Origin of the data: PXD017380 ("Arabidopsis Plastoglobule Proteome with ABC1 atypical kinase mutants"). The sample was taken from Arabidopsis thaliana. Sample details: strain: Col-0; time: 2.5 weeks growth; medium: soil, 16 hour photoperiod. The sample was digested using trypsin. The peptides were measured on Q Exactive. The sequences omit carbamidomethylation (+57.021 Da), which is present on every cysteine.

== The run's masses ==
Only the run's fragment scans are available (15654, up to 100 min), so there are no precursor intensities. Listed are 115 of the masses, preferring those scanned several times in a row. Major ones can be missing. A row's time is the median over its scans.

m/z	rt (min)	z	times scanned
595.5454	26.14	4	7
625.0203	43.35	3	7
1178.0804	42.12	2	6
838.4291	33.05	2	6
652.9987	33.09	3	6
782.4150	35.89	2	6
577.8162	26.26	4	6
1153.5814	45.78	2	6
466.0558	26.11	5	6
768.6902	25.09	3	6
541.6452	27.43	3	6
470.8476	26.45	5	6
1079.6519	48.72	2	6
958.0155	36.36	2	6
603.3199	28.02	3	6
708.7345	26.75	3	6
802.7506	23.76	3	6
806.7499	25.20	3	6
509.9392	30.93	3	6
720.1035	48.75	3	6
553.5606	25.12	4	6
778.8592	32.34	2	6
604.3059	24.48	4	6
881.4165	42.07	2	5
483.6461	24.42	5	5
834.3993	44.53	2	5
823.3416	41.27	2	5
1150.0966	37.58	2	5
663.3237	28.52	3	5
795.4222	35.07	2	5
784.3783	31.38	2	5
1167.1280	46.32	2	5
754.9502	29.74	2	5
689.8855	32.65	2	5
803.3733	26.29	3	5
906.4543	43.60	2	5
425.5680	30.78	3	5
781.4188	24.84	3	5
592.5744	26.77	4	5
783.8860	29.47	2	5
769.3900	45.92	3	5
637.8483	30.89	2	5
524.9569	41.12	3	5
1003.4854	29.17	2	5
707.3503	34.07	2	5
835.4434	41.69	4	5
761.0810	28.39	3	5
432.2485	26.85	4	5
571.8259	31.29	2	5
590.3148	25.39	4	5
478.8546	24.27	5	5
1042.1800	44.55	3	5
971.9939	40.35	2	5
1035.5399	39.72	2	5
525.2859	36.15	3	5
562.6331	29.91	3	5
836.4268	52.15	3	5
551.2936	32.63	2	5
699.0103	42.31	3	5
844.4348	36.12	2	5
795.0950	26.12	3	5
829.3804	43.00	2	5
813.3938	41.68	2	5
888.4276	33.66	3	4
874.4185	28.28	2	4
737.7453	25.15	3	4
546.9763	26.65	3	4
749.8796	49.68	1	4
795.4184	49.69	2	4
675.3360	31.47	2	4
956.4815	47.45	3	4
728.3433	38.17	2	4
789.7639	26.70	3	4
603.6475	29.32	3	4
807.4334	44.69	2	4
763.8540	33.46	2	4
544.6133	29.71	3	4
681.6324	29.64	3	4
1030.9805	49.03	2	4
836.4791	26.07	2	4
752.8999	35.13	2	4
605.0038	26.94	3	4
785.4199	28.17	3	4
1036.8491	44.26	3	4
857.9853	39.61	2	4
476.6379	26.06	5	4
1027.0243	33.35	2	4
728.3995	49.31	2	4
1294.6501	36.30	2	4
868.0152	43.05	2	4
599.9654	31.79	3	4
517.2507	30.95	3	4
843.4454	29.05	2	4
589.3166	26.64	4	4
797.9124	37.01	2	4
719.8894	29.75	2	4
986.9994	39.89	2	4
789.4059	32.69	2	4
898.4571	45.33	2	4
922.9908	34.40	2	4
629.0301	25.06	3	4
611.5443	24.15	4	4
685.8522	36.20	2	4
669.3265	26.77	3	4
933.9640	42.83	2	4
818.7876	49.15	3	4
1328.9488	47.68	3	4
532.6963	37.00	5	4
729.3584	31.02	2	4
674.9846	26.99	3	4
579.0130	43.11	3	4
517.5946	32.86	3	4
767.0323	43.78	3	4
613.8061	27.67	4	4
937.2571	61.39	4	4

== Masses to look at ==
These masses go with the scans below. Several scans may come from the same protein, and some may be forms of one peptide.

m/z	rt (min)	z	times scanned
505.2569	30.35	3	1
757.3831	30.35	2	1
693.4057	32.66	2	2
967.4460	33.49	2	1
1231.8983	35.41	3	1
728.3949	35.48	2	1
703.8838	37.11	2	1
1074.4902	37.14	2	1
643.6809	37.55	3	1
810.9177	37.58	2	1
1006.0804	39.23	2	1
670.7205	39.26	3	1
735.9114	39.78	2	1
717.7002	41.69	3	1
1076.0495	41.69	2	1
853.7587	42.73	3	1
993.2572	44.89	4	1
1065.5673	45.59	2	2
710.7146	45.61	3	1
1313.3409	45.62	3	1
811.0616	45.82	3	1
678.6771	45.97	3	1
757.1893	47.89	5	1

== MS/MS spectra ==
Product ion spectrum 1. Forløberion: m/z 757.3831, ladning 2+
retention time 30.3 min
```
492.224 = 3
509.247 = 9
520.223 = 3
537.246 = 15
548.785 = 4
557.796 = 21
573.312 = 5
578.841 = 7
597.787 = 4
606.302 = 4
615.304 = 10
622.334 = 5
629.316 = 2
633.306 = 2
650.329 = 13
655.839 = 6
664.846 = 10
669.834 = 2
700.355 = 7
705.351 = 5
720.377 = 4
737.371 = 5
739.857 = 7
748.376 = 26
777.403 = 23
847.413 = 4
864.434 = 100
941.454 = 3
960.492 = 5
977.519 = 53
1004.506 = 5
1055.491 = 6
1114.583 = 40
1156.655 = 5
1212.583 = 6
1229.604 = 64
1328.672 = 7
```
Leading candidate: NAVDHLSGFNVANR [very high, 99%]
Source protein: Splicing factor 3B subunit 6-like protein (At5g12190, Q9FMP4)
Ions assigned:
```
492.224 = 3 <?>
509.247 = 9 <a_5>
520.223 = 3 <b_5-NH3>
537.246 = 15 <b_5>
548.785 = 4 <y_10-H2O++>
557.796 = 21 <y_10++>
573.312 = 5 <y_5>
578.841 = 7 <?>
597.787 = 4 <?>
606.302 = 4 <y_11-H2O++>
615.304 = 10 <y_11++>
622.334 = 5 <a_6>
629.316 = 2 <?>
633.306 = 2 <b_6-NH3>
650.329 = 13 <b_6>
655.839 = 6 <y_12-H2O++>
664.846 = 10 <y_12++>
669.834 = 2 <?>
700.355 = 7 <y_13++>
705.351 = 5 <?>
720.377 = 4 <y_6>
737.371 = 5 <b_7>
739.857 = 7 <?>
748.376 = 26 <precursor-H2O++>
777.403 = 23 <y_7>
847.413 = 4 <y_8-NH3>
864.434 = 100 <y_8>
941.454 = 3 <b_9>
960.492 = 5 <y_9-NH3>
977.519 = 53 <y_9>
1004.506 = 5 <?>
1055.491 = 6 <b_10>
1114.583 = 40 <y_10>
1156.655 = 5 <?>
1212.583 = 6 <y_11-NH3>
1229.604 = 64 <y_11>
1328.672 = 7 <y_12>
```

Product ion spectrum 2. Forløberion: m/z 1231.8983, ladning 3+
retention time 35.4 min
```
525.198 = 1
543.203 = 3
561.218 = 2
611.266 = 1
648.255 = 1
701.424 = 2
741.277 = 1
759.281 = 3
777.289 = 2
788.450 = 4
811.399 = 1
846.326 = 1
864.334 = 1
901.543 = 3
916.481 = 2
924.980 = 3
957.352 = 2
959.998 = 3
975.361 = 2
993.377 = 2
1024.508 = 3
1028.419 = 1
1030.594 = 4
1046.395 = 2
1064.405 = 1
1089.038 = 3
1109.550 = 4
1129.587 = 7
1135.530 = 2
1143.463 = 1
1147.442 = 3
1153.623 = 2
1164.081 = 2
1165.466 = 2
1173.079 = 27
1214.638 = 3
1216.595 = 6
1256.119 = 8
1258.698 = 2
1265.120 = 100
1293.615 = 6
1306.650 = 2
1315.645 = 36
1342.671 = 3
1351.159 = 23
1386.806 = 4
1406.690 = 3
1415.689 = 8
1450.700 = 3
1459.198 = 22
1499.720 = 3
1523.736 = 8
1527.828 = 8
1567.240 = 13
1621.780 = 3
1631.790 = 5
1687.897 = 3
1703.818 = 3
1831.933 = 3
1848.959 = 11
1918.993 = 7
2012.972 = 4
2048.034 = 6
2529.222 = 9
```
Leading candidate: DTAGSESESEATPSPAEESGSGEDKEVEISAIGAEIK [very high, 99%]
Source protein: Preprotein translocase subunit SECE1 (SECE1, O23342)
Ions assigned:
```
525.198 = 1 <?>
543.203 = 3 <b_6-H2O>
561.218 = 2 <b_6>
611.266 = 1 <?>
648.255 = 1 <b_7>
701.424 = 2 <y_7>
741.277 = 1 <?>
759.281 = 3 <b_8-H2O>
777.289 = 2 <b_8>
788.450 = 4 <y_8>
811.399 = 1 <?>
846.326 = 1 <b_9-H2O>
864.334 = 1 <b_9>
901.543 = 3 <y_9>
916.481 = 2 <y_18++>
924.980 = 3 <?>
957.352 = 2 <?>
959.998 = 3 <y_19++>
975.361 = 2 <b_10-H2O>
993.377 = 2 <b_10>
1024.508 = 3 <y_20++>
1028.419 = 1 <?>
1030.594 = 4 <y_10>
1046.395 = 2 <b_11-H2O>
1064.405 = 1 <b_11>
1089.038 = 3 <y_21++>
1109.550 = 4 <?>
1129.587 = 7 <?>
1135.530 = 2 <?>
1143.463 = 1 <?>
1147.442 = 3 <b_12-H2O>
1153.623 = 2 <?>
1164.081 = 2 <y_23-H2O++>
1165.466 = 2 <b_12>
1173.079 = 27 <y_23++>
1214.638 = 3 <?>
1216.595 = 6 <y_24++>
1256.119 = 8 <y_25-H2O++>
1258.698 = 2 <y_12>
1265.120 = 100 <y_25++>
1293.615 = 6 <?>
1306.650 = 2 <y_26-H2O++>
1315.645 = 36 <y_26++>
1342.671 = 3 <y_27-NH3++>
1351.159 = 23 <y_27++>
1386.806 = 4 <y_13>
1406.690 = 3 <y_28-H2O++>
1415.689 = 8 <y_28++>
1450.700 = 3 <y_29-NH3++>
1459.198 = 22 <y_29++>
1499.720 = 3 <?>
1523.736 = 8 <y_30++>
1527.828 = 8 <?>
1567.240 = 13 <y_31++>
1621.780 = 3 <?>
1631.790 = 5 <y_32++>
1687.897 = 3 <y_16>
1703.818 = 3 <y_34++>
1831.933 = 3 <y_18>
1848.959 = 11 <?>
1918.993 = 7 <y_19>
2012.972 = 4 <?>
2048.034 = 6 <y_20>
2529.222 = 9 <y_25>
```

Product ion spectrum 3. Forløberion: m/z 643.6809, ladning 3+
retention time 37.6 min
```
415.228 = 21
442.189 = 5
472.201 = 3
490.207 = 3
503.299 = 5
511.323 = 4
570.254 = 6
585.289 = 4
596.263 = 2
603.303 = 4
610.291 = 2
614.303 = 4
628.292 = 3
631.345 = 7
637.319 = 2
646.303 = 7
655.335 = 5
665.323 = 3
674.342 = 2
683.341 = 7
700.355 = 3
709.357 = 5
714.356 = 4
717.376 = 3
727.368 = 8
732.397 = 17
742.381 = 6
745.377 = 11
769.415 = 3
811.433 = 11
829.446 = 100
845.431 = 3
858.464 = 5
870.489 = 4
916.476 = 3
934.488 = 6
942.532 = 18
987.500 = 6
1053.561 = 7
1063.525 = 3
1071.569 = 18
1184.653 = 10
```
Leading candidate: AALSTSDVIELPTQDQLK [high, 90%]
Source protein: Protein HHL1, chloroplastic (HHL1, Q8LDL0)
Ions assigned:
```
415.228 = 21 <y_7++>
442.189 = 5 <?>
472.201 = 3 <?>
490.207 = 3 <?>
503.299 = 5 <?>
511.323 = 4 <?>
570.254 = 6 <PTQDQ internal>
585.289 = 4 <?>
596.263 = 2 <?>
603.303 = 4 <?>
610.291 = 2 <?>
614.303 = 4 <?>
628.292 = 3 <b_7-H2O>
631.345 = 7 <y_5>
637.319 = 2 <?>
646.303 = 7 <b_7>
655.335 = 5 <?>
665.323 = 3 <?>
674.342 = 2 <?>
683.341 = 7 <PTQDQL internal>
700.355 = 3 <?>
709.357 = 5 <?>
714.356 = 4 <?>
717.376 = 3 <?>
727.368 = 8 <b_8-H2O>
732.397 = 17 <y_6>
742.381 = 6 <?>
745.377 = 11 <b_8>
769.415 = 3 <?>
811.433 = 11 <y_7-H2O>
829.446 = 100 <y_7>
845.431 = 3 <?>
858.464 = 5 <b_9>
870.489 = 4 <?>
916.476 = 3 <?>
934.488 = 6 <?>
942.532 = 18 <y_8>
987.500 = 6 <b_10>
1053.561 = 7 <y_9-H2O>
1063.525 = 3 <?>
1071.569 = 18 <y_9>
1184.653 = 10 <y_10>
```

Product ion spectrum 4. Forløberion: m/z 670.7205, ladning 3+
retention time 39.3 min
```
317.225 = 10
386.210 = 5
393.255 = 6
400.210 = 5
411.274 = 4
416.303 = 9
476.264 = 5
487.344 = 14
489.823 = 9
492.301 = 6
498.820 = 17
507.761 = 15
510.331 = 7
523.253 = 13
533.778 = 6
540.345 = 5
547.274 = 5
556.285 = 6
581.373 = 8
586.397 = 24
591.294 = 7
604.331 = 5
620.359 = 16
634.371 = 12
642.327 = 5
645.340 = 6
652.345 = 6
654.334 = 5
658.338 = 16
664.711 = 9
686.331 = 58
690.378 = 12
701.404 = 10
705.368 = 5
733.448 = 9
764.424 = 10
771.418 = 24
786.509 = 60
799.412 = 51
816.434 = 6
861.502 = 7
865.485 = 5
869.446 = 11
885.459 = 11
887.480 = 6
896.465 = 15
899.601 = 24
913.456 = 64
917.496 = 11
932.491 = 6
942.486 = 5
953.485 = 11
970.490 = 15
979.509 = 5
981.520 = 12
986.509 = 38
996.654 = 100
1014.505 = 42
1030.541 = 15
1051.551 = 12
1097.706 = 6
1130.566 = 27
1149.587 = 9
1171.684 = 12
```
Leading candidate: DRPPGYLNTPLTVVAVGIK [high, 90%]
Source protein: YlmG homolog protein 1-1, chloroplastic (YLMG1-1, Q9SRS3)
Ions assigned:
```
317.225 = 10 <y_3>
386.210 = 5 <?>
393.255 = 6 <?>
400.210 = 5 <b_7++>
411.274 = 4 <?>
416.303 = 9 <?>
476.264 = 5 <?>
487.344 = 14 <?>
489.823 = 9 <y_10-H2O++>
492.301 = 6 <?>
498.820 = 17 <y_10++>
507.761 = 15 <b_9++>
510.331 = 7 <PLTVV internal>
523.253 = 13 <?>
533.778 = 6 <?>
540.345 = 5 <y_11-H2O++>
547.274 = 5 <b_10-H2O++>
556.285 = 6 <b_10++>
581.373 = 8 <PLTVVA internal>
586.397 = 24 <y_6>
591.294 = 7 <?>
604.331 = 5 <?>
620.359 = 16 <?>
634.371 = 12 <?>
642.327 = 5 <PPGYLN internal>
645.340 = 6 <?>
652.345 = 6 <?>
654.334 = 5 <b_12-H2O++>
658.338 = 16 <a_6>
664.711 = 9 <precursor-H2O+++>
686.331 = 58 <b_6>
690.378 = 12 <?>
701.404 = 10 <?>
705.368 = 5 <?>
733.448 = 9 <?>
764.424 = 10 <?>
771.418 = 24 <a_7>
786.509 = 60 <y_8>
799.412 = 51 <b_7>
816.434 = 6 <?>
861.502 = 7 <y_17-NH3++>
865.485 = 5 <?>
869.446 = 11 <?>
885.459 = 11 <a_8>
887.480 = 6 <?>
896.465 = 15 <?>
899.601 = 24 <y_9>
913.456 = 64 <b_8>
917.496 = 11 <?>
932.491 = 6 <?>
942.486 = 5 <?>
953.485 = 11 <?>
970.490 = 15 <?>
979.509 = 5 <?>
981.520 = 12 <?>
986.509 = 38 <a_9>
996.654 = 100 <y_10>
1014.505 = 42 <b_9>
1030.541 = 15 <?>
1051.551 = 12 <?>
1097.706 = 6 <y_11>
1130.566 = 27 <?>
1149.587 = 9 <?>
1171.684 = 12 <?>
```

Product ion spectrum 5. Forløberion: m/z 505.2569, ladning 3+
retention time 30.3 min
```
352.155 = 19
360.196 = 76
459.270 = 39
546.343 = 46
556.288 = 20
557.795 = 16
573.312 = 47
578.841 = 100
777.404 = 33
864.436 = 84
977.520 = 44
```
The same neutral mass as scan 1, at another charge and at about the same time. The peaks in common include scan 1's y_5, y_7, y_8, y_9 and y_10++.
Leading candidate: NAVDHLSGFNVANR [very high, 99%]
Source protein: Splicing factor 3B subunit 6-like protein (At5g12190, Q9FMP4)
Ions assigned:
```
352.155 = 19 <?>
360.196 = 76 <y_3>
459.270 = 39 <y_4>
546.343 = 46 <?>
556.288 = 20 <y_5-NH3>
557.795 = 16 <y_10++>
573.312 = 47 <y_5>
578.841 = 100 <?>
777.404 = 33 <y_7>
864.436 = 84 <y_8>
977.520 = 44 <y_9>
```

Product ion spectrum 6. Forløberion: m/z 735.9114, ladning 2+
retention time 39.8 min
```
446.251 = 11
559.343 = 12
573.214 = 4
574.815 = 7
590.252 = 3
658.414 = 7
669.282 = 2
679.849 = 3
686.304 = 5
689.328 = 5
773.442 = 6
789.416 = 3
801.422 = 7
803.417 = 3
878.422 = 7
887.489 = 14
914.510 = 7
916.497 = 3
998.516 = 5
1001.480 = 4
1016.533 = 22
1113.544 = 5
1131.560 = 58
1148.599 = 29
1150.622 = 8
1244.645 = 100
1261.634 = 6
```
Leading candidate: LILDENDVIEGLK [very high, 99%]
Source protein: Peptidyl-prolyl cis-trans isomerase FKBP16-1, chloroplastic (FKBP16-1, Q944B0)
Ions assigned:
```
446.251 = 11 <?>
559.343 = 12 <y_5>
573.214 = 4 <?>
574.815 = 7 <?>
590.252 = 3 <?>
658.414 = 7 <y_6>
669.282 = 2 <?>
679.849 = 3 <?>
686.304 = 5 <?>
689.328 = 5 <?>
773.442 = 6 <y_7>
789.416 = 3 <?>
801.422 = 7 <?>
803.417 = 3 <?>
878.422 = 7 <?>
887.489 = 14 <y_8>
914.510 = 7 <?>
916.497 = 3 <?>
998.516 = 5 <y_9-H2O>
1001.480 = 4 <?>
1016.533 = 22 <y_9>
1113.544 = 5 <y_10-H2O>
1131.560 = 58 <y_10>
1148.599 = 29 <?>
1150.622 = 8 <?>
1244.645 = 100 <y_11>
1261.634 = 6 <?>
```

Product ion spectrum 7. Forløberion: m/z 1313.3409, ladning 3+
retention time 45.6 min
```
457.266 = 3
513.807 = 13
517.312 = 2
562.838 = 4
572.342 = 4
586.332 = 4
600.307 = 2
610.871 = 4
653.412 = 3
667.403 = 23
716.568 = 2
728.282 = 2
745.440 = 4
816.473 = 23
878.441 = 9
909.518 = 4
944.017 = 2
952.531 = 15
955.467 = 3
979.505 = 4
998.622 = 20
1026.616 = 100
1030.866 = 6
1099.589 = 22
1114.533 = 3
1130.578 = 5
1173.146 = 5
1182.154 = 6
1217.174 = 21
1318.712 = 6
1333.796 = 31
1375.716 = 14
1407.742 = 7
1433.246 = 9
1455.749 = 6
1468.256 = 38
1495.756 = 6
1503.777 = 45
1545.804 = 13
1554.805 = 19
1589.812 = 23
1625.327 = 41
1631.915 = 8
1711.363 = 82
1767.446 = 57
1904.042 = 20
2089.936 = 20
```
Leading candidate: RKPTVYAPLPPLPAEWSPFTLASDDGGAATAAGDLVSGAA [high, 90%]
Source protein: Large ribosomal subunit protein cL38 (PSRP6, Q9FKP0)
Ions assigned:
```
457.266 = 3 <b_8++>
513.807 = 13 <b_9++>
517.312 = 2 <?>
562.838 = 4 <?>
572.342 = 4 <?>
586.332 = 4 <?>
600.307 = 2 <?>
610.871 = 4 <b_11++>
653.412 = 3 <?>
667.403 = 23 <b_12++>
716.568 = 2 <?>
728.282 = 2 <?>
745.440 = 4 <b_6>
816.473 = 23 <b_7>
878.441 = 9 <?>
909.518 = 4 <?>
944.017 = 2 <b_17-NH3++>
952.531 = 15 <b_17++>
955.467 = 3 <?>
979.505 = 4 <?>
998.622 = 20 <a_9>
1026.616 = 100 <b_9>
1030.866 = 6 <?>
1099.589 = 22 <?>
1114.533 = 3 <?>
1130.578 = 5 <?>
1173.146 = 5 <b_21-NH3++>
1182.154 = 6 <?>
1217.174 = 21 <b_22++>
1318.712 = 6 <?>
1333.796 = 31 <b_12>
1375.716 = 14 <b_25++>
1407.742 = 7 <?>
1433.246 = 9 <?>
1455.749 = 6 <?>
1468.256 = 38 <b_28++>
1495.756 = 6 <?>
1503.777 = 45 <b_29++>
1545.804 = 13 <b_30-NH3++>
1554.805 = 19 <?>
1589.812 = 23 <b_31++>
1625.327 = 41 <b_32++>
1631.915 = 8 <?>
1711.363 = 82 <b_34++>
1767.446 = 57 <?>
1904.042 = 20 <b_17>
2089.936 = 20 <?>
```

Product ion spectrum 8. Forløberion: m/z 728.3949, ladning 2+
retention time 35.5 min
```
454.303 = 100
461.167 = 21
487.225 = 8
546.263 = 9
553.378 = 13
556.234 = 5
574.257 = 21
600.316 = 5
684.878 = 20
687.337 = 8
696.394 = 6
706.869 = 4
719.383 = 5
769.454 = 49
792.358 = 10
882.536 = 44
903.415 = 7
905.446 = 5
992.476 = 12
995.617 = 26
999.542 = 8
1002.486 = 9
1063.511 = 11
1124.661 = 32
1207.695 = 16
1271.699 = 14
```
Leading candidate: SPM(ox)ELISEVPPIK [very high, 99%]
Source protein: NADH dehydrogenase [ubiquinone] iron-sulfur protein 6, mitochondrial (At3g03070, Q9M9M6)
Ions assigned:
```
454.303 = 100 <y_4>
461.167 = 21 <b_4>
487.225 = 8 <PM(ox)EL internal>
546.263 = 9 <a_5>
553.378 = 13 <y_5>
556.234 = 5 <?>
574.257 = 21 <b_5>
600.316 = 5 <?>
684.878 = 20 <y_12++>
687.337 = 8 <b_6>
696.394 = 6 <precursor-CH4SO++>
706.869 = 4 <?>
719.383 = 5 <precursor-H2O++>
769.454 = 49 <y_7>
792.358 = 10 <?>
882.536 = 44 <y_8>
903.415 = 7 <b_8>
905.446 = 5 <?>
992.476 = 12 <?>
995.617 = 26 <y_9>
999.542 = 8 <?>
1002.486 = 9 <b_9>
1063.511 = 11 <?>
1124.661 = 32 <y_10>
1207.695 = 16 <y_11-CH4SO>
1271.699 = 14 <y_11>
```

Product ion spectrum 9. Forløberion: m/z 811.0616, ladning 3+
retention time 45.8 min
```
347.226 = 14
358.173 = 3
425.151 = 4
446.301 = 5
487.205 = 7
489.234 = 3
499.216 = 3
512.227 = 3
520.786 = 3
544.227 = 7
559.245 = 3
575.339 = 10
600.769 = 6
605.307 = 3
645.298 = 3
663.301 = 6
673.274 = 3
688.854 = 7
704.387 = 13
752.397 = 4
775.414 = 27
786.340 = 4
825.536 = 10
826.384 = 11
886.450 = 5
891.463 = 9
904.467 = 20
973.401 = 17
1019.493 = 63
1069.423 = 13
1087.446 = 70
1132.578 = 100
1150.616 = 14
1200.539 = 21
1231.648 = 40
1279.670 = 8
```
Leading candidate: ITGFDEYM(ox)NLVLDEAEEVSIK [very high, 99%]
Source protein: Diacylglycerol kinase (AT9943_LOCUS17115, A0A7G2F795)
Ions assigned:
```
347.226 = 14 <?>
358.173 = 3 <?>
425.151 = 4 <YM(ox)N internal>
446.301 = 5 <y_4>
487.205 = 7 <?>
489.234 = 3 <?>
499.216 = 3 <?>
512.227 = 3 <?>
520.786 = 3 <?>
544.227 = 7 <?>
559.245 = 3 <?>
575.339 = 10 <y_5>
600.769 = 6 <?>
605.307 = 3 <?>
645.298 = 3 <?>
663.301 = 6 <b_6>
673.274 = 3 <?>
688.854 = 7 <?>
704.387 = 13 <y_6>
752.397 = 4 <?>
775.414 = 27 <?>
786.340 = 4 <?>
825.536 = 10 <?>
826.384 = 11 <?>
886.450 = 5 <y_8-H2O>
891.463 = 9 <?>
904.467 = 20 <y_8>
973.401 = 17 <b_8>
1019.493 = 63 <y_9>
1069.423 = 13 <?>
1087.446 = 70 <b_9>
1132.578 = 100 <y_10>
1150.616 = 14 <?>
1200.539 = 21 <b_10>
1231.648 = 40 <y_11>
1279.670 = 8 <?>
```

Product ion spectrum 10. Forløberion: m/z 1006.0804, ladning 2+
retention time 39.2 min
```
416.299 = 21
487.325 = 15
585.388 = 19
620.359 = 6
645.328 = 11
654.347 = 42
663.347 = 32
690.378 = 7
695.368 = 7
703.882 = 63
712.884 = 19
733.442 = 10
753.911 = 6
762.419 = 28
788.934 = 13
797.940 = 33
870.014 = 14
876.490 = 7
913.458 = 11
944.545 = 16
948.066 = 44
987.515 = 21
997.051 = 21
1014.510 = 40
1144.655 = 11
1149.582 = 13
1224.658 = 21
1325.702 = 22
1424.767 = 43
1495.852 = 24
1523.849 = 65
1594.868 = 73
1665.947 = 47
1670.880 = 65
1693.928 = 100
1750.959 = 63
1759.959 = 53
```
Leading candidate: DRPPGYLNTPLTVVAVGIK with an M+1 precursor [very high, 99%]
Source protein: YlmG homolog protein 1-1, chloroplastic (YLMG1-1, Q9SRS3)
Ions assigned:
```
416.299 = 21 <?>
487.325 = 15 <y_5>
585.388 = 19 <?>
620.359 = 6 <?>
645.328 = 11 <?>
654.347 = 42 <b_12-H2O++>
663.347 = 32 <b_12++>
690.378 = 7 <?>
695.368 = 7 <?>
703.882 = 63 <b_13-H2O++>
712.884 = 19 <b_13++>
733.442 = 10 <?>
753.911 = 6 <b_14-NH3++>
762.419 = 28 <b_14++>
788.934 = 13 <b_15-H2O++>
797.940 = 33 <b_15++>
870.014 = 14 <y_17++>
876.490 = 7 <?>
913.458 = 11 <b_8>
944.545 = 16 <?>
948.066 = 44 <y_18++>
987.515 = 21 <?>
997.051 = 21 <precursor-NH3++>
1014.510 = 40 <b_9>
1144.655 = 11 <?>
1149.582 = 13 <?>
1224.658 = 21 <b_11>
1325.702 = 22 <b_12>
1424.767 = 43 <b_13>
1495.852 = 24 <?>
1523.849 = 65 <b_14>
1594.868 = 73 <b_15>
1665.947 = 47 <a_16>
1670.880 = 65 <?>
1693.928 = 100 <b_16>
1750.959 = 63 <b_17>
1759.959 = 53 <?>
```

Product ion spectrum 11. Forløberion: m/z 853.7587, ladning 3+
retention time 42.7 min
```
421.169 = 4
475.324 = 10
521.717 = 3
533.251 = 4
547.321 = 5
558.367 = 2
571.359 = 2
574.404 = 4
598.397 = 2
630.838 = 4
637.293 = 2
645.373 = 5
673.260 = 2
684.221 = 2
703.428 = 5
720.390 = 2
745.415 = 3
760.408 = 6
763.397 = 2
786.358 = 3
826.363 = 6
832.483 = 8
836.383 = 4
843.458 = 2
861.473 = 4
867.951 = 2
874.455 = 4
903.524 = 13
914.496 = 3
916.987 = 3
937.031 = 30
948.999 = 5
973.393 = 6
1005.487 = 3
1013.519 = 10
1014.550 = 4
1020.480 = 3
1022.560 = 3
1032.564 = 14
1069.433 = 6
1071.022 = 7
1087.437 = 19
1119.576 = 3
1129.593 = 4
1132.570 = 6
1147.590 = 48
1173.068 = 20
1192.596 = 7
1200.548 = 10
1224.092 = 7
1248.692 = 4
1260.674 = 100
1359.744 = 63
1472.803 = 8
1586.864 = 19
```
Relative to scan 9, this peptide measures about 128.09 Da heavier. Shared peaks include scan 9's b_8, b_9 and b_10. Moved by the same mass: scan 9's y_5 to 703.428 (y_6 here), y_6 to 832.483 (y_7 here), y_8 to 1032.564 (y_9 here), y_9 to 1147.590 (y_10 here), y_10 to 1260.674 (y_11 here).
Leading candidate: ITGFDEYM(ox)NLVLDEAEEVSIKK [very high, 99%]
Source protein: Diacylglycerol kinase (AT9943_LOCUS17115, A0A7G2F795)
Ions assigned:
```
421.169 = 4 <?>
475.324 = 10 <y_4>
521.717 = 3 <?>
533.251 = 4 <?>
547.321 = 5 <?>
558.367 = 2 <?>
571.359 = 2 <?>
574.404 = 4 <?>
598.397 = 2 <?>
630.838 = 4 <y_11++>
637.293 = 2 <?>
645.373 = 5 <?>
673.260 = 2 <?>
684.221 = 2 <?>
703.428 = 5 <y_6>
720.390 = 2 <?>
745.415 = 3 <?>
760.408 = 6 <?>
763.397 = 2 <?>
786.358 = 3 <?>
826.363 = 6 <b_7>
832.483 = 8 <y_7>
836.383 = 4 <?>
843.458 = 2 <?>
861.473 = 4 <?>
867.951 = 2 <?>
874.455 = 4 <?>
903.524 = 13 <y_8>
914.496 = 3 <?>
916.987 = 3 <y_16-CH4SO++>
937.031 = 30 <?>
948.999 = 5 <y_16++>
973.393 = 6 <b_8>
1005.487 = 3 <?>
1013.519 = 10 <y_17++>
1014.550 = 4 <y_9-H2O>
1020.480 = 3 <?>
1022.560 = 3 <?>
1032.564 = 14 <y_9>
1069.433 = 6 <b_9-H2O>
1071.022 = 7 <y_18++>
1087.437 = 19 <b_9>
1119.576 = 3 <?>
1129.593 = 4 <y_10-H2O>
1132.570 = 6 <?>
1147.590 = 48 <y_10>
1173.068 = 20 <y_20++>
1192.596 = 7 <?>
1200.548 = 10 <b_10>
1224.092 = 7 <?>
1248.692 = 4 <?>
1260.674 = 100 <y_11>
1359.744 = 63 <y_12>
1472.803 = 8 <y_13>
1586.864 = 19 <y_14>
```

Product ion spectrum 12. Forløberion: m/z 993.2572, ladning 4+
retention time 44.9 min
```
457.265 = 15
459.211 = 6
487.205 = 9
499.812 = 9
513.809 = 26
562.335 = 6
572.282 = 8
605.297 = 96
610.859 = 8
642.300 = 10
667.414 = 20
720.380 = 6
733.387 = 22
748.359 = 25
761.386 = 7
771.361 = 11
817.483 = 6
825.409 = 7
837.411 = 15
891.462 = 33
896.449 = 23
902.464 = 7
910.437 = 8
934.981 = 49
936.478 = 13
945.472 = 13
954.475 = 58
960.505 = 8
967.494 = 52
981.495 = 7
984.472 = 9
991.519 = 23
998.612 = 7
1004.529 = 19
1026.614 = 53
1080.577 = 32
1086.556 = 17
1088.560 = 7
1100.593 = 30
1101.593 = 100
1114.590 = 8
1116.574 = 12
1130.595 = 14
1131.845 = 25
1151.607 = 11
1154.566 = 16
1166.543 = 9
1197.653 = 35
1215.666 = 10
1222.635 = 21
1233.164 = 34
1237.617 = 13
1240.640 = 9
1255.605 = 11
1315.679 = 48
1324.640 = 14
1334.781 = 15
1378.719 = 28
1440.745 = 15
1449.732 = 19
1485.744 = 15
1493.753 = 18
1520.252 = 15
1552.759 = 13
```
Leading candidate: RKPTVYAPLPPLPAEW(diox)SPFTLASDDGGAATAAGDLVSGAA [very low, 35%]
Source protein: Large ribosomal subunit protein cL38 (PSRP6, Q9FKP0), if the peptide is right
Ions assigned:
```
457.265 = 15 <b_8++>
459.211 = 6 <?>
487.205 = 9 <?>
499.812 = 9 <?>
513.809 = 26 <b_9++>
562.335 = 6 <b_10++>
572.282 = 8 <?>
605.297 = 96 <?>
610.859 = 8 <b_11++>
642.300 = 10 <?>
667.414 = 20 <b_12++>
720.380 = 6 <?>
733.387 = 22 <?>
748.359 = 25 <?>
761.386 = 7 <?>
771.361 = 11 <?>
817.483 = 6 <?>
825.409 = 7 <?>
837.411 = 15 <?>
891.462 = 33 <?>
896.449 = 23 <?>
902.464 = 7 <?>
910.437 = 8 <?>
934.981 = 49 <?>
936.478 = 13 <?>
945.472 = 13 <?>
954.475 = 58 <?>
960.505 = 8 <?>
967.494 = 52 <?>
981.495 = 7 <?>
984.472 = 9 <?>
991.519 = 23 <?>
998.612 = 7 <a_9>
1004.529 = 19 <?>
1026.614 = 53 <b_9>
1080.577 = 32 <?>
1086.556 = 17 <?>
1088.560 = 7 <?>
1100.593 = 30 <?>
1101.593 = 100 <?>
1114.590 = 8 <?>
1116.574 = 12 <?>
1130.595 = 14 <?>
1131.845 = 25 <?>
1151.607 = 11 <?>
1154.566 = 16 <?>
1166.543 = 9 <?>
1197.653 = 35 <b_21++>
1215.666 = 10 <?>
1222.635 = 21 <b_36+++>
1233.164 = 34 <b_22++>
1237.617 = 13 <?>
1240.640 = 9 <?>
1255.605 = 11 <?>
1315.679 = 48 <?>
1324.640 = 14 <?>
1334.781 = 15 <?>
1378.719 = 28 <?>
1440.745 = 15 <?>
1449.732 = 19 <?>
1485.744 = 15 <?>
1493.753 = 18 <?>
1520.252 = 15 <?>
1552.759 = 13 <?>
```

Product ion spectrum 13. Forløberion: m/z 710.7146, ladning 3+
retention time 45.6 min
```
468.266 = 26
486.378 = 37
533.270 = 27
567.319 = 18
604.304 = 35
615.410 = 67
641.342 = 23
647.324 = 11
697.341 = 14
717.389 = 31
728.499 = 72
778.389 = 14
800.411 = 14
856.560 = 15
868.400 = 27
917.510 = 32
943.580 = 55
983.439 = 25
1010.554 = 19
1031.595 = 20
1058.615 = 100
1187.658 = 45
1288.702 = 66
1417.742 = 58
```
Leading candidate: DILGSVGAETEDSQIELLLK [high, 90%]
Source protein: Large ribosomal subunit protein P2z (RPP2A, P51407)
Ions assigned:
```
468.266 = 26 <?>
486.378 = 37 <?>
533.270 = 27 <?>
567.319 = 18 <b_6-H2O>
604.304 = 35 <?>
615.410 = 67 <y_5>
641.342 = 23 <?>
647.324 = 11 <?>
697.341 = 14 <?>
717.389 = 31 <?>
728.499 = 72 <y_6>
778.389 = 14 <?>
800.411 = 14 <?>
856.560 = 15 <y_7>
868.400 = 27 <?>
917.510 = 32 <?>
943.580 = 55 <y_8>
983.439 = 25 <?>
1010.554 = 19 <?>
1031.595 = 20 <?>
1058.615 = 100 <y_9>
1187.658 = 45 <y_10>
1288.702 = 66 <y_11>
1417.742 = 58 <y_12>
```

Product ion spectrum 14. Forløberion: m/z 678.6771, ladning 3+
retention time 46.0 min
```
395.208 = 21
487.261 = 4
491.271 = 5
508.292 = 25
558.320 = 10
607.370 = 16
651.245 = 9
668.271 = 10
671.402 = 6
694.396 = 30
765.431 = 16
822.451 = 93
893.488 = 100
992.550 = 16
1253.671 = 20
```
Leading candidate: DFYNGAIGGFVAGASVLGYR [high, 90%]
Source protein: Outer envelope pore protein 16-3, chloroplastic/mitochondrial (OEP163, O48528)
Ions assigned:
```
395.208 = 21 <y_3>
487.261 = 4 <?>
491.271 = 5 <?>
508.292 = 25 <y_4>
558.320 = 10 <?>
607.370 = 16 <?>
651.245 = 9 <b_6-NH3>
668.271 = 10 <b_6>
671.402 = 6 <?>
694.396 = 30 <y_6>
765.431 = 16 <y_7>
822.451 = 93 <y_8>
893.488 = 100 <y_9>
992.550 = 16 <y_10>
1253.671 = 20 <y_13>
```

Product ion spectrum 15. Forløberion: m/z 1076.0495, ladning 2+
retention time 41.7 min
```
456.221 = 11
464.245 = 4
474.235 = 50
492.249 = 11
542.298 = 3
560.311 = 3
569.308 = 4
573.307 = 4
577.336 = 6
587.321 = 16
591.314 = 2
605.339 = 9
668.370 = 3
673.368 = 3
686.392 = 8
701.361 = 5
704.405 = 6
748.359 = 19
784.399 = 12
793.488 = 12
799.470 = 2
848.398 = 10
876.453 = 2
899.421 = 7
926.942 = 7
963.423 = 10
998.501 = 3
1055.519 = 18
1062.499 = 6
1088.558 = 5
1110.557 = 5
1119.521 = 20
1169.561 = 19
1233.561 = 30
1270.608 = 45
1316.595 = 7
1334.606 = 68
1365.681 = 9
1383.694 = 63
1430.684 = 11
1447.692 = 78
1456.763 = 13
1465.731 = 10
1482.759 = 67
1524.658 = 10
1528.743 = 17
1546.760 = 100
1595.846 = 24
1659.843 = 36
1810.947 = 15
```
Leading candidate: SFGSLIVLTNGVDM(ox)NLPSDR [very high, 99%]
Source protein: Plasma membrane fusion protein (At5g42765, F4K329)
Ions assigned:
```
456.221 = 11 <y_4-H2O>
464.245 = 4 <?>
474.235 = 50 <y_4>
492.249 = 11 <b_5>
542.298 = 3 <?>
560.311 = 3 <?>
569.308 = 4 <y_5-H2O>
573.307 = 4 <?>
577.336 = 6 <a_6>
587.321 = 16 <y_5>
591.314 = 2 <?>
605.339 = 9 <b_6>
668.370 = 3 <?>
673.368 = 3 <?>
686.392 = 8 <b_7-H2O>
701.361 = 5 <y_6>
704.405 = 6 <b_7>
748.359 = 19 <?>
784.399 = 12 <y_7-CH4SO>
793.488 = 12 <?>
799.470 = 2 <b_8-H2O>
848.398 = 10 <y_7>
876.453 = 2 <?>
899.421 = 7 <?>
926.942 = 7 <?>
963.423 = 10 <y_8>
998.501 = 3 <y_9-CH4SO>
1055.519 = 18 <y_10-CH4SO>
1062.499 = 6 <y_9>
1088.558 = 5 <?>
1110.557 = 5 <?>
1119.521 = 20 <y_10>
1169.561 = 19 <y_11-CH4SO>
1233.561 = 30 <y_11>
1270.608 = 45 <y_12-CH4SO>
1316.595 = 7 <y_12-H2O>
1334.606 = 68 <y_12>
1365.681 = 9 <?>
1383.694 = 63 <y_13-CH4SO>
1430.684 = 11 <y_13-NH3>
1447.692 = 78 <y_13>
1456.763 = 13 <?>
1465.731 = 10 <?>
1482.759 = 67 <y_14-CH4SO>
1524.658 = 10 <?>
1528.743 = 17 <y_14-H2O>
1546.760 = 100 <y_14>
1595.846 = 24 <y_15-CH4SO>
1659.843 = 36 <y_15>
1810.947 = 15 <?>
```

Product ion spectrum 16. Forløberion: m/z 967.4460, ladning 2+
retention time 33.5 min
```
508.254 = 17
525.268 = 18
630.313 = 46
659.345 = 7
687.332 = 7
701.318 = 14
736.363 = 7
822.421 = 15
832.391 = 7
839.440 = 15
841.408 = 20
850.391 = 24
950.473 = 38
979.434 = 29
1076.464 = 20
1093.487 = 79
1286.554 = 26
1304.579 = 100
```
Leading candidate: VSGLESGGYENPNPAQVES [high, 90%]
Source protein: Fanconi anemia group D2 protein (MLP3.2, Q8W482)
Ions assigned:
```
508.254 = 17 <PNPAQ internal>
525.268 = 18 <PAQVE internal>
630.313 = 46 <b_7>
659.345 = 7 <?>
687.332 = 7 <b_8>
701.318 = 14 <?>
736.363 = 7 <?>
822.421 = 15 <?>
832.391 = 7 <b_9-H2O>
839.440 = 15 <?>
841.408 = 20 <y_8>
850.391 = 24 <b_9>
950.473 = 38 <?>
979.434 = 29 <b_10>
1076.464 = 20 <b_11-NH3>
1093.487 = 79 <b_11>
1286.554 = 26 <b_13-H2O>
1304.579 = 100 <b_13>
```

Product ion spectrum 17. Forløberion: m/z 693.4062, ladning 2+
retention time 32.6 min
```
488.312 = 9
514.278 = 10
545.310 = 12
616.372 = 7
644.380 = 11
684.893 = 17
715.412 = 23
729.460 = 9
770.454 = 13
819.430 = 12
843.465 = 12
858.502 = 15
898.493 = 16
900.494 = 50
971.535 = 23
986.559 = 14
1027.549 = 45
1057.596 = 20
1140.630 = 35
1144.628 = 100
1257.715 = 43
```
Leading candidate: KLSAQELQELVK [very high, 99%]
Source protein: Thioredoxin-like protein CITRX, chloroplastic (CITRX, Q9M7X9)
Ions assigned:
```
488.312 = 9 <y_4>
514.278 = 10 <b_9++>
545.310 = 12 <?>
616.372 = 7 <y_5>
644.380 = 11 <?>
684.893 = 17 <precursor-NH3++>
715.412 = 23 <?>
729.460 = 9 <y_6>
770.454 = 13 <b_7>
819.430 = 12 <?>
843.465 = 12 <?>
858.502 = 15 <y_7>
898.493 = 16 <?>
900.494 = 50 <?>
971.535 = 23 <?>
986.559 = 14 <y_8>
1027.549 = 45 <b_9>
1057.596 = 20 <y_9>
1140.630 = 35 <b_10>
1144.628 = 100 <y_10>
1257.715 = 43 <y_11>
```

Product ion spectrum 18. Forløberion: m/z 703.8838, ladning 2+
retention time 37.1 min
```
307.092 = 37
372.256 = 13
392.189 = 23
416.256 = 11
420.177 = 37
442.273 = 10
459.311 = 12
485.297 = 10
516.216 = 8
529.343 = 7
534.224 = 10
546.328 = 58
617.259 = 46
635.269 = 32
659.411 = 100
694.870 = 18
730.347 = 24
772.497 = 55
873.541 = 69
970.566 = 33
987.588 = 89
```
Leading candidate: unknown

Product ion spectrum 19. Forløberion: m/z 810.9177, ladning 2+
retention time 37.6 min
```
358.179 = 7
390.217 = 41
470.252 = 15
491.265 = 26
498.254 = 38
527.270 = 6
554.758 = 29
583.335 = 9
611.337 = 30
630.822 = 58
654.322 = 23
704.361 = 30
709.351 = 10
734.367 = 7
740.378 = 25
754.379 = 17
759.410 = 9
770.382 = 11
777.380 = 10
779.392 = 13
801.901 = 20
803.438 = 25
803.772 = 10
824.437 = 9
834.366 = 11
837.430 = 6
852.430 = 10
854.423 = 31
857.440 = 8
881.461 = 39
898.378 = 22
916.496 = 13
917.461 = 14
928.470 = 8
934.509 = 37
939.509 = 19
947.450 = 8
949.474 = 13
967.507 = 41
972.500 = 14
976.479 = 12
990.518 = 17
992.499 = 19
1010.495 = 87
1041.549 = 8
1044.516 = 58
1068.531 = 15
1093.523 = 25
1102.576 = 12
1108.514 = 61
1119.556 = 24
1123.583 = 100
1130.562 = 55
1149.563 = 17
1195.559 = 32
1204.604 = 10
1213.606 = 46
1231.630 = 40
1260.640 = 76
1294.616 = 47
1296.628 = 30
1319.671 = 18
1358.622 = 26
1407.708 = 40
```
Leading candidate: NVFHLEGGIYTWGK [very high, 99%]
Source protein: Rhodanese-like domain-containing protein 14, chloroplastic (At4g27700, Q94A65)
Ions assigned:
```
358.179 = 7 <?>
390.217 = 41 <y_3>
470.252 = 15 <a_4>
491.265 = 26 <y_4>
498.254 = 38 <b_4>
527.270 = 6 <?>
554.758 = 29 <?>
583.335 = 9 <a_5>
611.337 = 30 <b_5>
630.822 = 58 <y_11++>
654.322 = 23 <y_5>
704.361 = 30 <y_12++>
709.351 = 10 <b_12++>
734.367 = 7 <?>
740.378 = 25 <b_6>
754.379 = 17 <?>
759.410 = 9 <?>
770.382 = 11 <?>
777.380 = 10 <?>
779.392 = 13 <b_7-H2O>
801.901 = 20 <precursor-H2O++>
803.438 = 25 <?>
803.772 = 10 <?>
824.437 = 9 <y_7>
834.366 = 11 <?>
837.430 = 6 <?>
852.430 = 10 <?>
854.423 = 31 <b_8>
857.440 = 8 <?>
881.461 = 39 <y_8>
898.378 = 22 <?>
916.496 = 13 <?>
917.461 = 14 <?>
928.470 = 8 <?>
934.509 = 37 <?>
939.509 = 19 <a_9>
947.450 = 8 <?>
949.474 = 13 <b_9-H2O>
967.507 = 41 <b_9>
972.500 = 14 <?>
976.479 = 12 <?>
990.518 = 17 <?>
992.499 = 19 <y_9-H2O>
1010.495 = 87 <y_9>
1041.549 = 8 <?>
1044.516 = 58 <?>
1068.531 = 15 <?>
1093.523 = 25 <?>
1102.576 = 12 <a_10>
1108.514 = 61 <?>
1119.556 = 24 <?>
1123.583 = 100 <y_10>
1130.562 = 55 <b_10>
1149.563 = 17 <?>
1195.559 = 32 <?>
1204.604 = 10 <?>
1213.606 = 46 <b_11-H2O>
1231.630 = 40 <b_11>
1260.640 = 76 <y_11>
1294.616 = 47 <?>
1296.628 = 30 <?>
1319.671 = 18 <?>
1358.622 = 26 <?>
1407.708 = 40 <y_12>
```

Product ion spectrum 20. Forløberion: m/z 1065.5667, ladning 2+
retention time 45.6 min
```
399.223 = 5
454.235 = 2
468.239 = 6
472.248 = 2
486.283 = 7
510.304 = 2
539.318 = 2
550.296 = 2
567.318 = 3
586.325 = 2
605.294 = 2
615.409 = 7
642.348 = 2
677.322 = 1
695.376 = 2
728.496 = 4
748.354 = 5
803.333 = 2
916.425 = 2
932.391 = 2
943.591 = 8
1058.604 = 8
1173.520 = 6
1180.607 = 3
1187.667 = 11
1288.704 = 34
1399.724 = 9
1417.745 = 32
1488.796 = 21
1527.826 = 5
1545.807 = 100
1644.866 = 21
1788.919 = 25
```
The same neutral mass as scan 13, at another charge and at about the same time. Shared peaks include scan 13's y_5, y_6, y_8, y_9, y_10, y_11 and y_12.
Leading candidate: DILGSVGAETEDSQIELLLK [very high, 99%]
Source protein: Large ribosomal subunit protein P2z (RPP2A, P51407)
Ions assigned:
```
399.223 = 5 <b_4>
454.235 = 2 <?>
468.239 = 6 <b_5-H2O>
472.248 = 2 <?>
486.283 = 7 <?>
510.304 = 2 <?>
539.318 = 2 <?>
550.296 = 2 <?>
567.318 = 3 <b_6-H2O>
586.325 = 2 <?>
605.294 = 2 <?>
615.409 = 7 <y_5>
642.348 = 2 <b_7>
677.322 = 1 <?>
695.376 = 2 <b_8-H2O>
728.496 = 4 <y_6>
748.354 = 5 <?>
803.333 = 2 <?>
916.425 = 2 <?>
932.391 = 2 <?>
943.591 = 8 <y_8>
1058.604 = 8 <y_9>
1173.520 = 6 <?>
1180.607 = 3 <?>
1187.667 = 11 <y_10>
1288.704 = 34 <y_11>
1399.724 = 9 <y_12-H2O>
1417.745 = 32 <y_12>
1488.796 = 21 <y_13>
1527.826 = 5 <?>
1545.807 = 100 <y_14>
1644.866 = 21 <y_15>
1788.919 = 25 <y_17>
```

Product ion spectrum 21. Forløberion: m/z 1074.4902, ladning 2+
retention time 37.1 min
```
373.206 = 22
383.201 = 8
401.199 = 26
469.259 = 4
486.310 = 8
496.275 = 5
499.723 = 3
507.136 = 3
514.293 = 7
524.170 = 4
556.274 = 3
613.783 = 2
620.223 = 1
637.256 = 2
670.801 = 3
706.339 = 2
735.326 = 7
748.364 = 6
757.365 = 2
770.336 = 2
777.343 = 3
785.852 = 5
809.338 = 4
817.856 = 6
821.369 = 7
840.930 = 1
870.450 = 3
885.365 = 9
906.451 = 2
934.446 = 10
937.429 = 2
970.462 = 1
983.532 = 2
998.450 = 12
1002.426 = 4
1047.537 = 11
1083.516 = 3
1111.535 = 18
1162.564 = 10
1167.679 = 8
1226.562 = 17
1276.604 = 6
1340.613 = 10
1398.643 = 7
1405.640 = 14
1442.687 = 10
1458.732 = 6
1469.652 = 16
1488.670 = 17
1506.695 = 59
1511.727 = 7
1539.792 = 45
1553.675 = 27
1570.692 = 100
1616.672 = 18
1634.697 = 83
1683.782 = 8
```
Leading candidate: TEGLIPLQMM(diox)HDIIDNEM(ox) [very low, 35%] or TEGLIPLQM(diox)MHDIIDNEM(ox) [very low, 5%]
These differ only in where the modification sits.
Source protein: Thioredoxin-like protein CITRX, chloroplastic (CITRX, Q9M7X9), if the peptide is right
Ions assigned under the best match:
```
373.206 = 22 <?>
383.201 = 8 <b_4-H2O>
401.199 = 26 <b_4>
469.259 = 4 <?>
486.310 = 8 <?>
496.275 = 5 <b_5-H2O>
499.723 = 3 <?>
507.136 = 3 <y_4-NH3>
514.293 = 7 <b_5>
524.170 = 4 <y_4>
556.274 = 3 <?>
613.783 = 2 <?>
620.223 = 1 <y_5-NH3>
637.256 = 2 <y_5>
670.801 = 3 <?>
706.339 = 2 <?>
735.326 = 7 <?>
748.364 = 6 <?>
757.365 = 2 <?>
770.336 = 2 <PLQMM(diox)H internal>
777.343 = 3 <?>
785.852 = 5 <y_13-CH4SO++>
809.338 = 4 <y_13-NH3++>
817.856 = 6 <y_13++>
821.369 = 7 <?>
840.930 = 1 <?>
870.450 = 3 <?>
885.365 = 9 <?>
906.451 = 2 <?>
934.446 = 10 <?>
937.429 = 2 <?>
970.462 = 1 <?>
983.532 = 2 <b_9>
998.450 = 12 <?>
1002.426 = 4 <y_8>
1047.537 = 11 <?>
1083.516 = 3 <?>
1111.535 = 18 <?>
1162.564 = 10 <?>
1167.679 = 8 <?>
1226.562 = 17 <?>
1276.604 = 6 <?>
1340.613 = 10 <?>
1398.643 = 7 <b_12>
1405.640 = 14 <?>
1442.687 = 10 <?>
1458.732 = 6 <?>
1469.652 = 16 <?>
1488.670 = 17 <?>
1506.695 = 59 <?>
1511.727 = 7 <b_13>
1539.792 = 45 <?>
1553.675 = 27 <?>
1570.692 = 100 <y_13-CH4SO>
1616.672 = 18 <y_13-H2O>
1634.697 = 83 <y_13>
1683.782 = 8 <y_14-CH4SO>
```

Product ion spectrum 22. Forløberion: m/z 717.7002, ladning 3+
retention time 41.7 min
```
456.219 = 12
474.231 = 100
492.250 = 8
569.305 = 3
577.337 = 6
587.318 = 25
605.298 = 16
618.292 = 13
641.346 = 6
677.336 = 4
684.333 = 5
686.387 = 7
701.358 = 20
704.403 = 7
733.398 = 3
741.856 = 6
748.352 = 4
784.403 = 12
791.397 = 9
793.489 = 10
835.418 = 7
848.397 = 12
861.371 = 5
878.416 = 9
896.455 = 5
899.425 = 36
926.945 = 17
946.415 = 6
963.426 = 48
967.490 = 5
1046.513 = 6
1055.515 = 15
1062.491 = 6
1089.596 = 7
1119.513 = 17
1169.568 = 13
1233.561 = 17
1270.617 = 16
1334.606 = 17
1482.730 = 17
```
The same neutral mass as scan 15, at another charge and at about the same time. Shared peaks include scan 15's y_5, y_6, y_7, y_8, y_9, y_10, y_11 and y_12.
Leading candidate: SFGSLIVLTNGVDM(ox)NLPSDR [very high, 99%]
Source protein: Plasma membrane fusion protein (At5g42765, F4K329)
Ions assigned:
```
456.219 = 12 <y_4-H2O>
474.231 = 100 <y_4>
492.250 = 8 <b_5>
569.305 = 3 <y_5-H2O>
577.337 = 6 <?>
587.318 = 25 <y_5>
605.298 = 16 <?>
618.292 = 13 <?>
641.346 = 6 <?>
677.336 = 4 <?>
684.333 = 5 <y_6-NH3>
686.387 = 7 <b_7-H2O>
701.358 = 20 <y_6>
704.403 = 7 <b_7>
733.398 = 3 <?>
741.856 = 6 <?>
748.352 = 4 <?>
784.403 = 12 <y_7-CH4SO>
791.397 = 9 <?>
793.489 = 10 <?>
835.418 = 7 <?>
848.397 = 12 <y_7>
861.371 = 5 <?>
878.416 = 9 <?>
896.455 = 5 <?>
899.425 = 36 <y_8-CH4SO>
926.945 = 17 <?>
946.415 = 6 <?>
963.426 = 48 <y_8>
967.490 = 5 <?>
1046.513 = 6 <?>
1055.515 = 15 <y_10-CH4SO>
1062.491 = 6 <y_9>
1089.596 = 7 <b_11>
1119.513 = 17 <y_10>
1169.568 = 13 <?>
1233.561 = 17 <y_11>
1270.617 = 16 <?>
1334.606 = 17 <y_12>
1482.730 = 17 <?>
```

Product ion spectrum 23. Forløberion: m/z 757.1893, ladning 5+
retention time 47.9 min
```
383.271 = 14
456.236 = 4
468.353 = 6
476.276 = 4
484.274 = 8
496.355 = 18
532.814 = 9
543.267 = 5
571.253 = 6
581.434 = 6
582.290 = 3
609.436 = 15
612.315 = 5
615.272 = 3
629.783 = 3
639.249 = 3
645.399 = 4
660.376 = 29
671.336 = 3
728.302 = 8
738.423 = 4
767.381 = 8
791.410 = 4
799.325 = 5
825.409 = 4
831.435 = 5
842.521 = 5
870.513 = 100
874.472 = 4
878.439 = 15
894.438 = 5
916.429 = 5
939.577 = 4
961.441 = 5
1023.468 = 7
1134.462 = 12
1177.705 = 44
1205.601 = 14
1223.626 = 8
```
Relative to scan 7, the neutral mass is about 156.09 Da lighter. Shifted by that mass, divided by the ion's charge: scan 7's b_7 to 660.376 (b_6 here), b_9 to 870.513 (b_8 here), b_11++ to 532.814 (b_10++ here), b_12 to 1177.705 (b_11 here), b_17++ to 874.472 (b_16++ here).
Leading candidate: KPTVYAPLPPLPAEWSPFTLASDDGGAATAAGDLVSGAA [low, 60%]
Source protein: Large ribosomal subunit protein cL38 (PSRP6, Q9FKP0), if the peptide is right
Ions assigned:
```
383.271 = 14 <?>
456.236 = 4 <?>
468.353 = 6 <?>
476.276 = 4 <?>
484.274 = 8 <?>
496.355 = 18 <?>
532.814 = 9 <b_10++>
543.267 = 5 <?>
571.253 = 6 <PAEWS internal>
581.434 = 6 <?>
582.290 = 3 <?>
609.436 = 15 <?>
612.315 = 5 <?>
615.272 = 3 <?>
629.783 = 3 <?>
639.249 = 3 <?>
645.399 = 4 <?>
660.376 = 29 <b_6>
671.336 = 3 <y_8-H2O>
728.302 = 8 <?>
738.423 = 4 <?>
767.381 = 8 <?>
791.410 = 4 <?>
799.325 = 5 <?>
825.409 = 4 <?>
831.435 = 5 <?>
842.521 = 5 <a_8>
870.513 = 100 <b_8>
874.472 = 4 <b_16++>
878.439 = 15 <?>
894.438 = 5 <?>
916.429 = 5 <?>
939.577 = 4 <?>
961.441 = 5 <?>
1023.468 = 7 <?>
1134.462 = 12 <?>
1177.705 = 44 <b_11>
1205.601 = 14 <?>
1223.626 = 8 <?>
```

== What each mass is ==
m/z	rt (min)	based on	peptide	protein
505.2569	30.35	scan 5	NAVDHLSGFNVANR	At5g12190
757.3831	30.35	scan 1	NAVDHLSGFNVANR	At5g12190
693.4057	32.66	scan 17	KLSAQELQELVK	CITRX
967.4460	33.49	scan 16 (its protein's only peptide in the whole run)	VSGLESGGYENPNPAQVES	MLP3.2 (rests on one peptide)
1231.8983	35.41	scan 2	DTAGSESESEATPSPAEESGSGEDKEVEISAIGAEIK	SECE1
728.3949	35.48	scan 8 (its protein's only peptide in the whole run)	SPM(ox)ELISEVPPIK	At3g03070 (rests on one peptide)
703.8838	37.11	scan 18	no label	-
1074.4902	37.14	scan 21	TEGLIPLQMM(diox)HDIIDNEM(ox) (only a guess)	CITRX, if the peptide is right
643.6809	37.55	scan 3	AALSTSDVIELPTQDQLK	HHL1
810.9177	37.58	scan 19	NVFHLEGGIYTWGK	At4g27700
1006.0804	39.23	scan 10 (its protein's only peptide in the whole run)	DRPPGYLNTPLTVVAVGIK with an M+1 precursor	YLMG1-1 (rests on one peptide)
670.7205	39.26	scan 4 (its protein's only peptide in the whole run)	DRPPGYLNTPLTVVAVGIK	YLMG1-1 (rests on one peptide)
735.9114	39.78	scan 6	LILDENDVIEGLK	FKBP16-1
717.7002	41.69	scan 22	SFGSLIVLTNGVDM(ox)NLPSDR	Plasma membrane fusion protein (F4K329)
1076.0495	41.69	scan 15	SFGSLIVLTNGVDM(ox)NLPSDR	Plasma membrane fusion protein (F4K329)
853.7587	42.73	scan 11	ITGFDEYM(ox)NLVLDEAEEVSIKK	Diacylglycerol kinase (A0A7G2F795)
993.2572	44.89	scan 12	RKPTVYAPLPPLPAEW(diox)SPFTLASDDGGAATAAGDLVSGAA (only a guess)	PSRP6, if the peptide is right
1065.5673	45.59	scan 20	DILGSVGAETEDSQIELLLK	RPP2A
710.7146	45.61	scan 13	DILGSVGAETEDSQIELLLK	RPP2A
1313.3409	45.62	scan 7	RKPTVYAPLPPLPAEWSPFTLASDDGGAATAAGDLVSGAA	PSRP6
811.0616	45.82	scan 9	ITGFDEYM(ox)NLVLDEAEEVSIK	Diacylglycerol kinase (A0A7G2F795)
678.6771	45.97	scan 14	DFYNGAIGGFVAGASVLGYR	OEP163
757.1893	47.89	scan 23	KPTVYAPLPPLPAEWSPFTLASDDGGAATAAGDLVSGAA (uncertain)	PSRP6, if the peptide is right

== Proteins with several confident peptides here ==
- Scans 9 and 11: 2 peptides of Diacylglycerol kinase (AT9943_LOCUS17115, A0A7G2F795). These scans cover residues 512-533 of its 557 residues.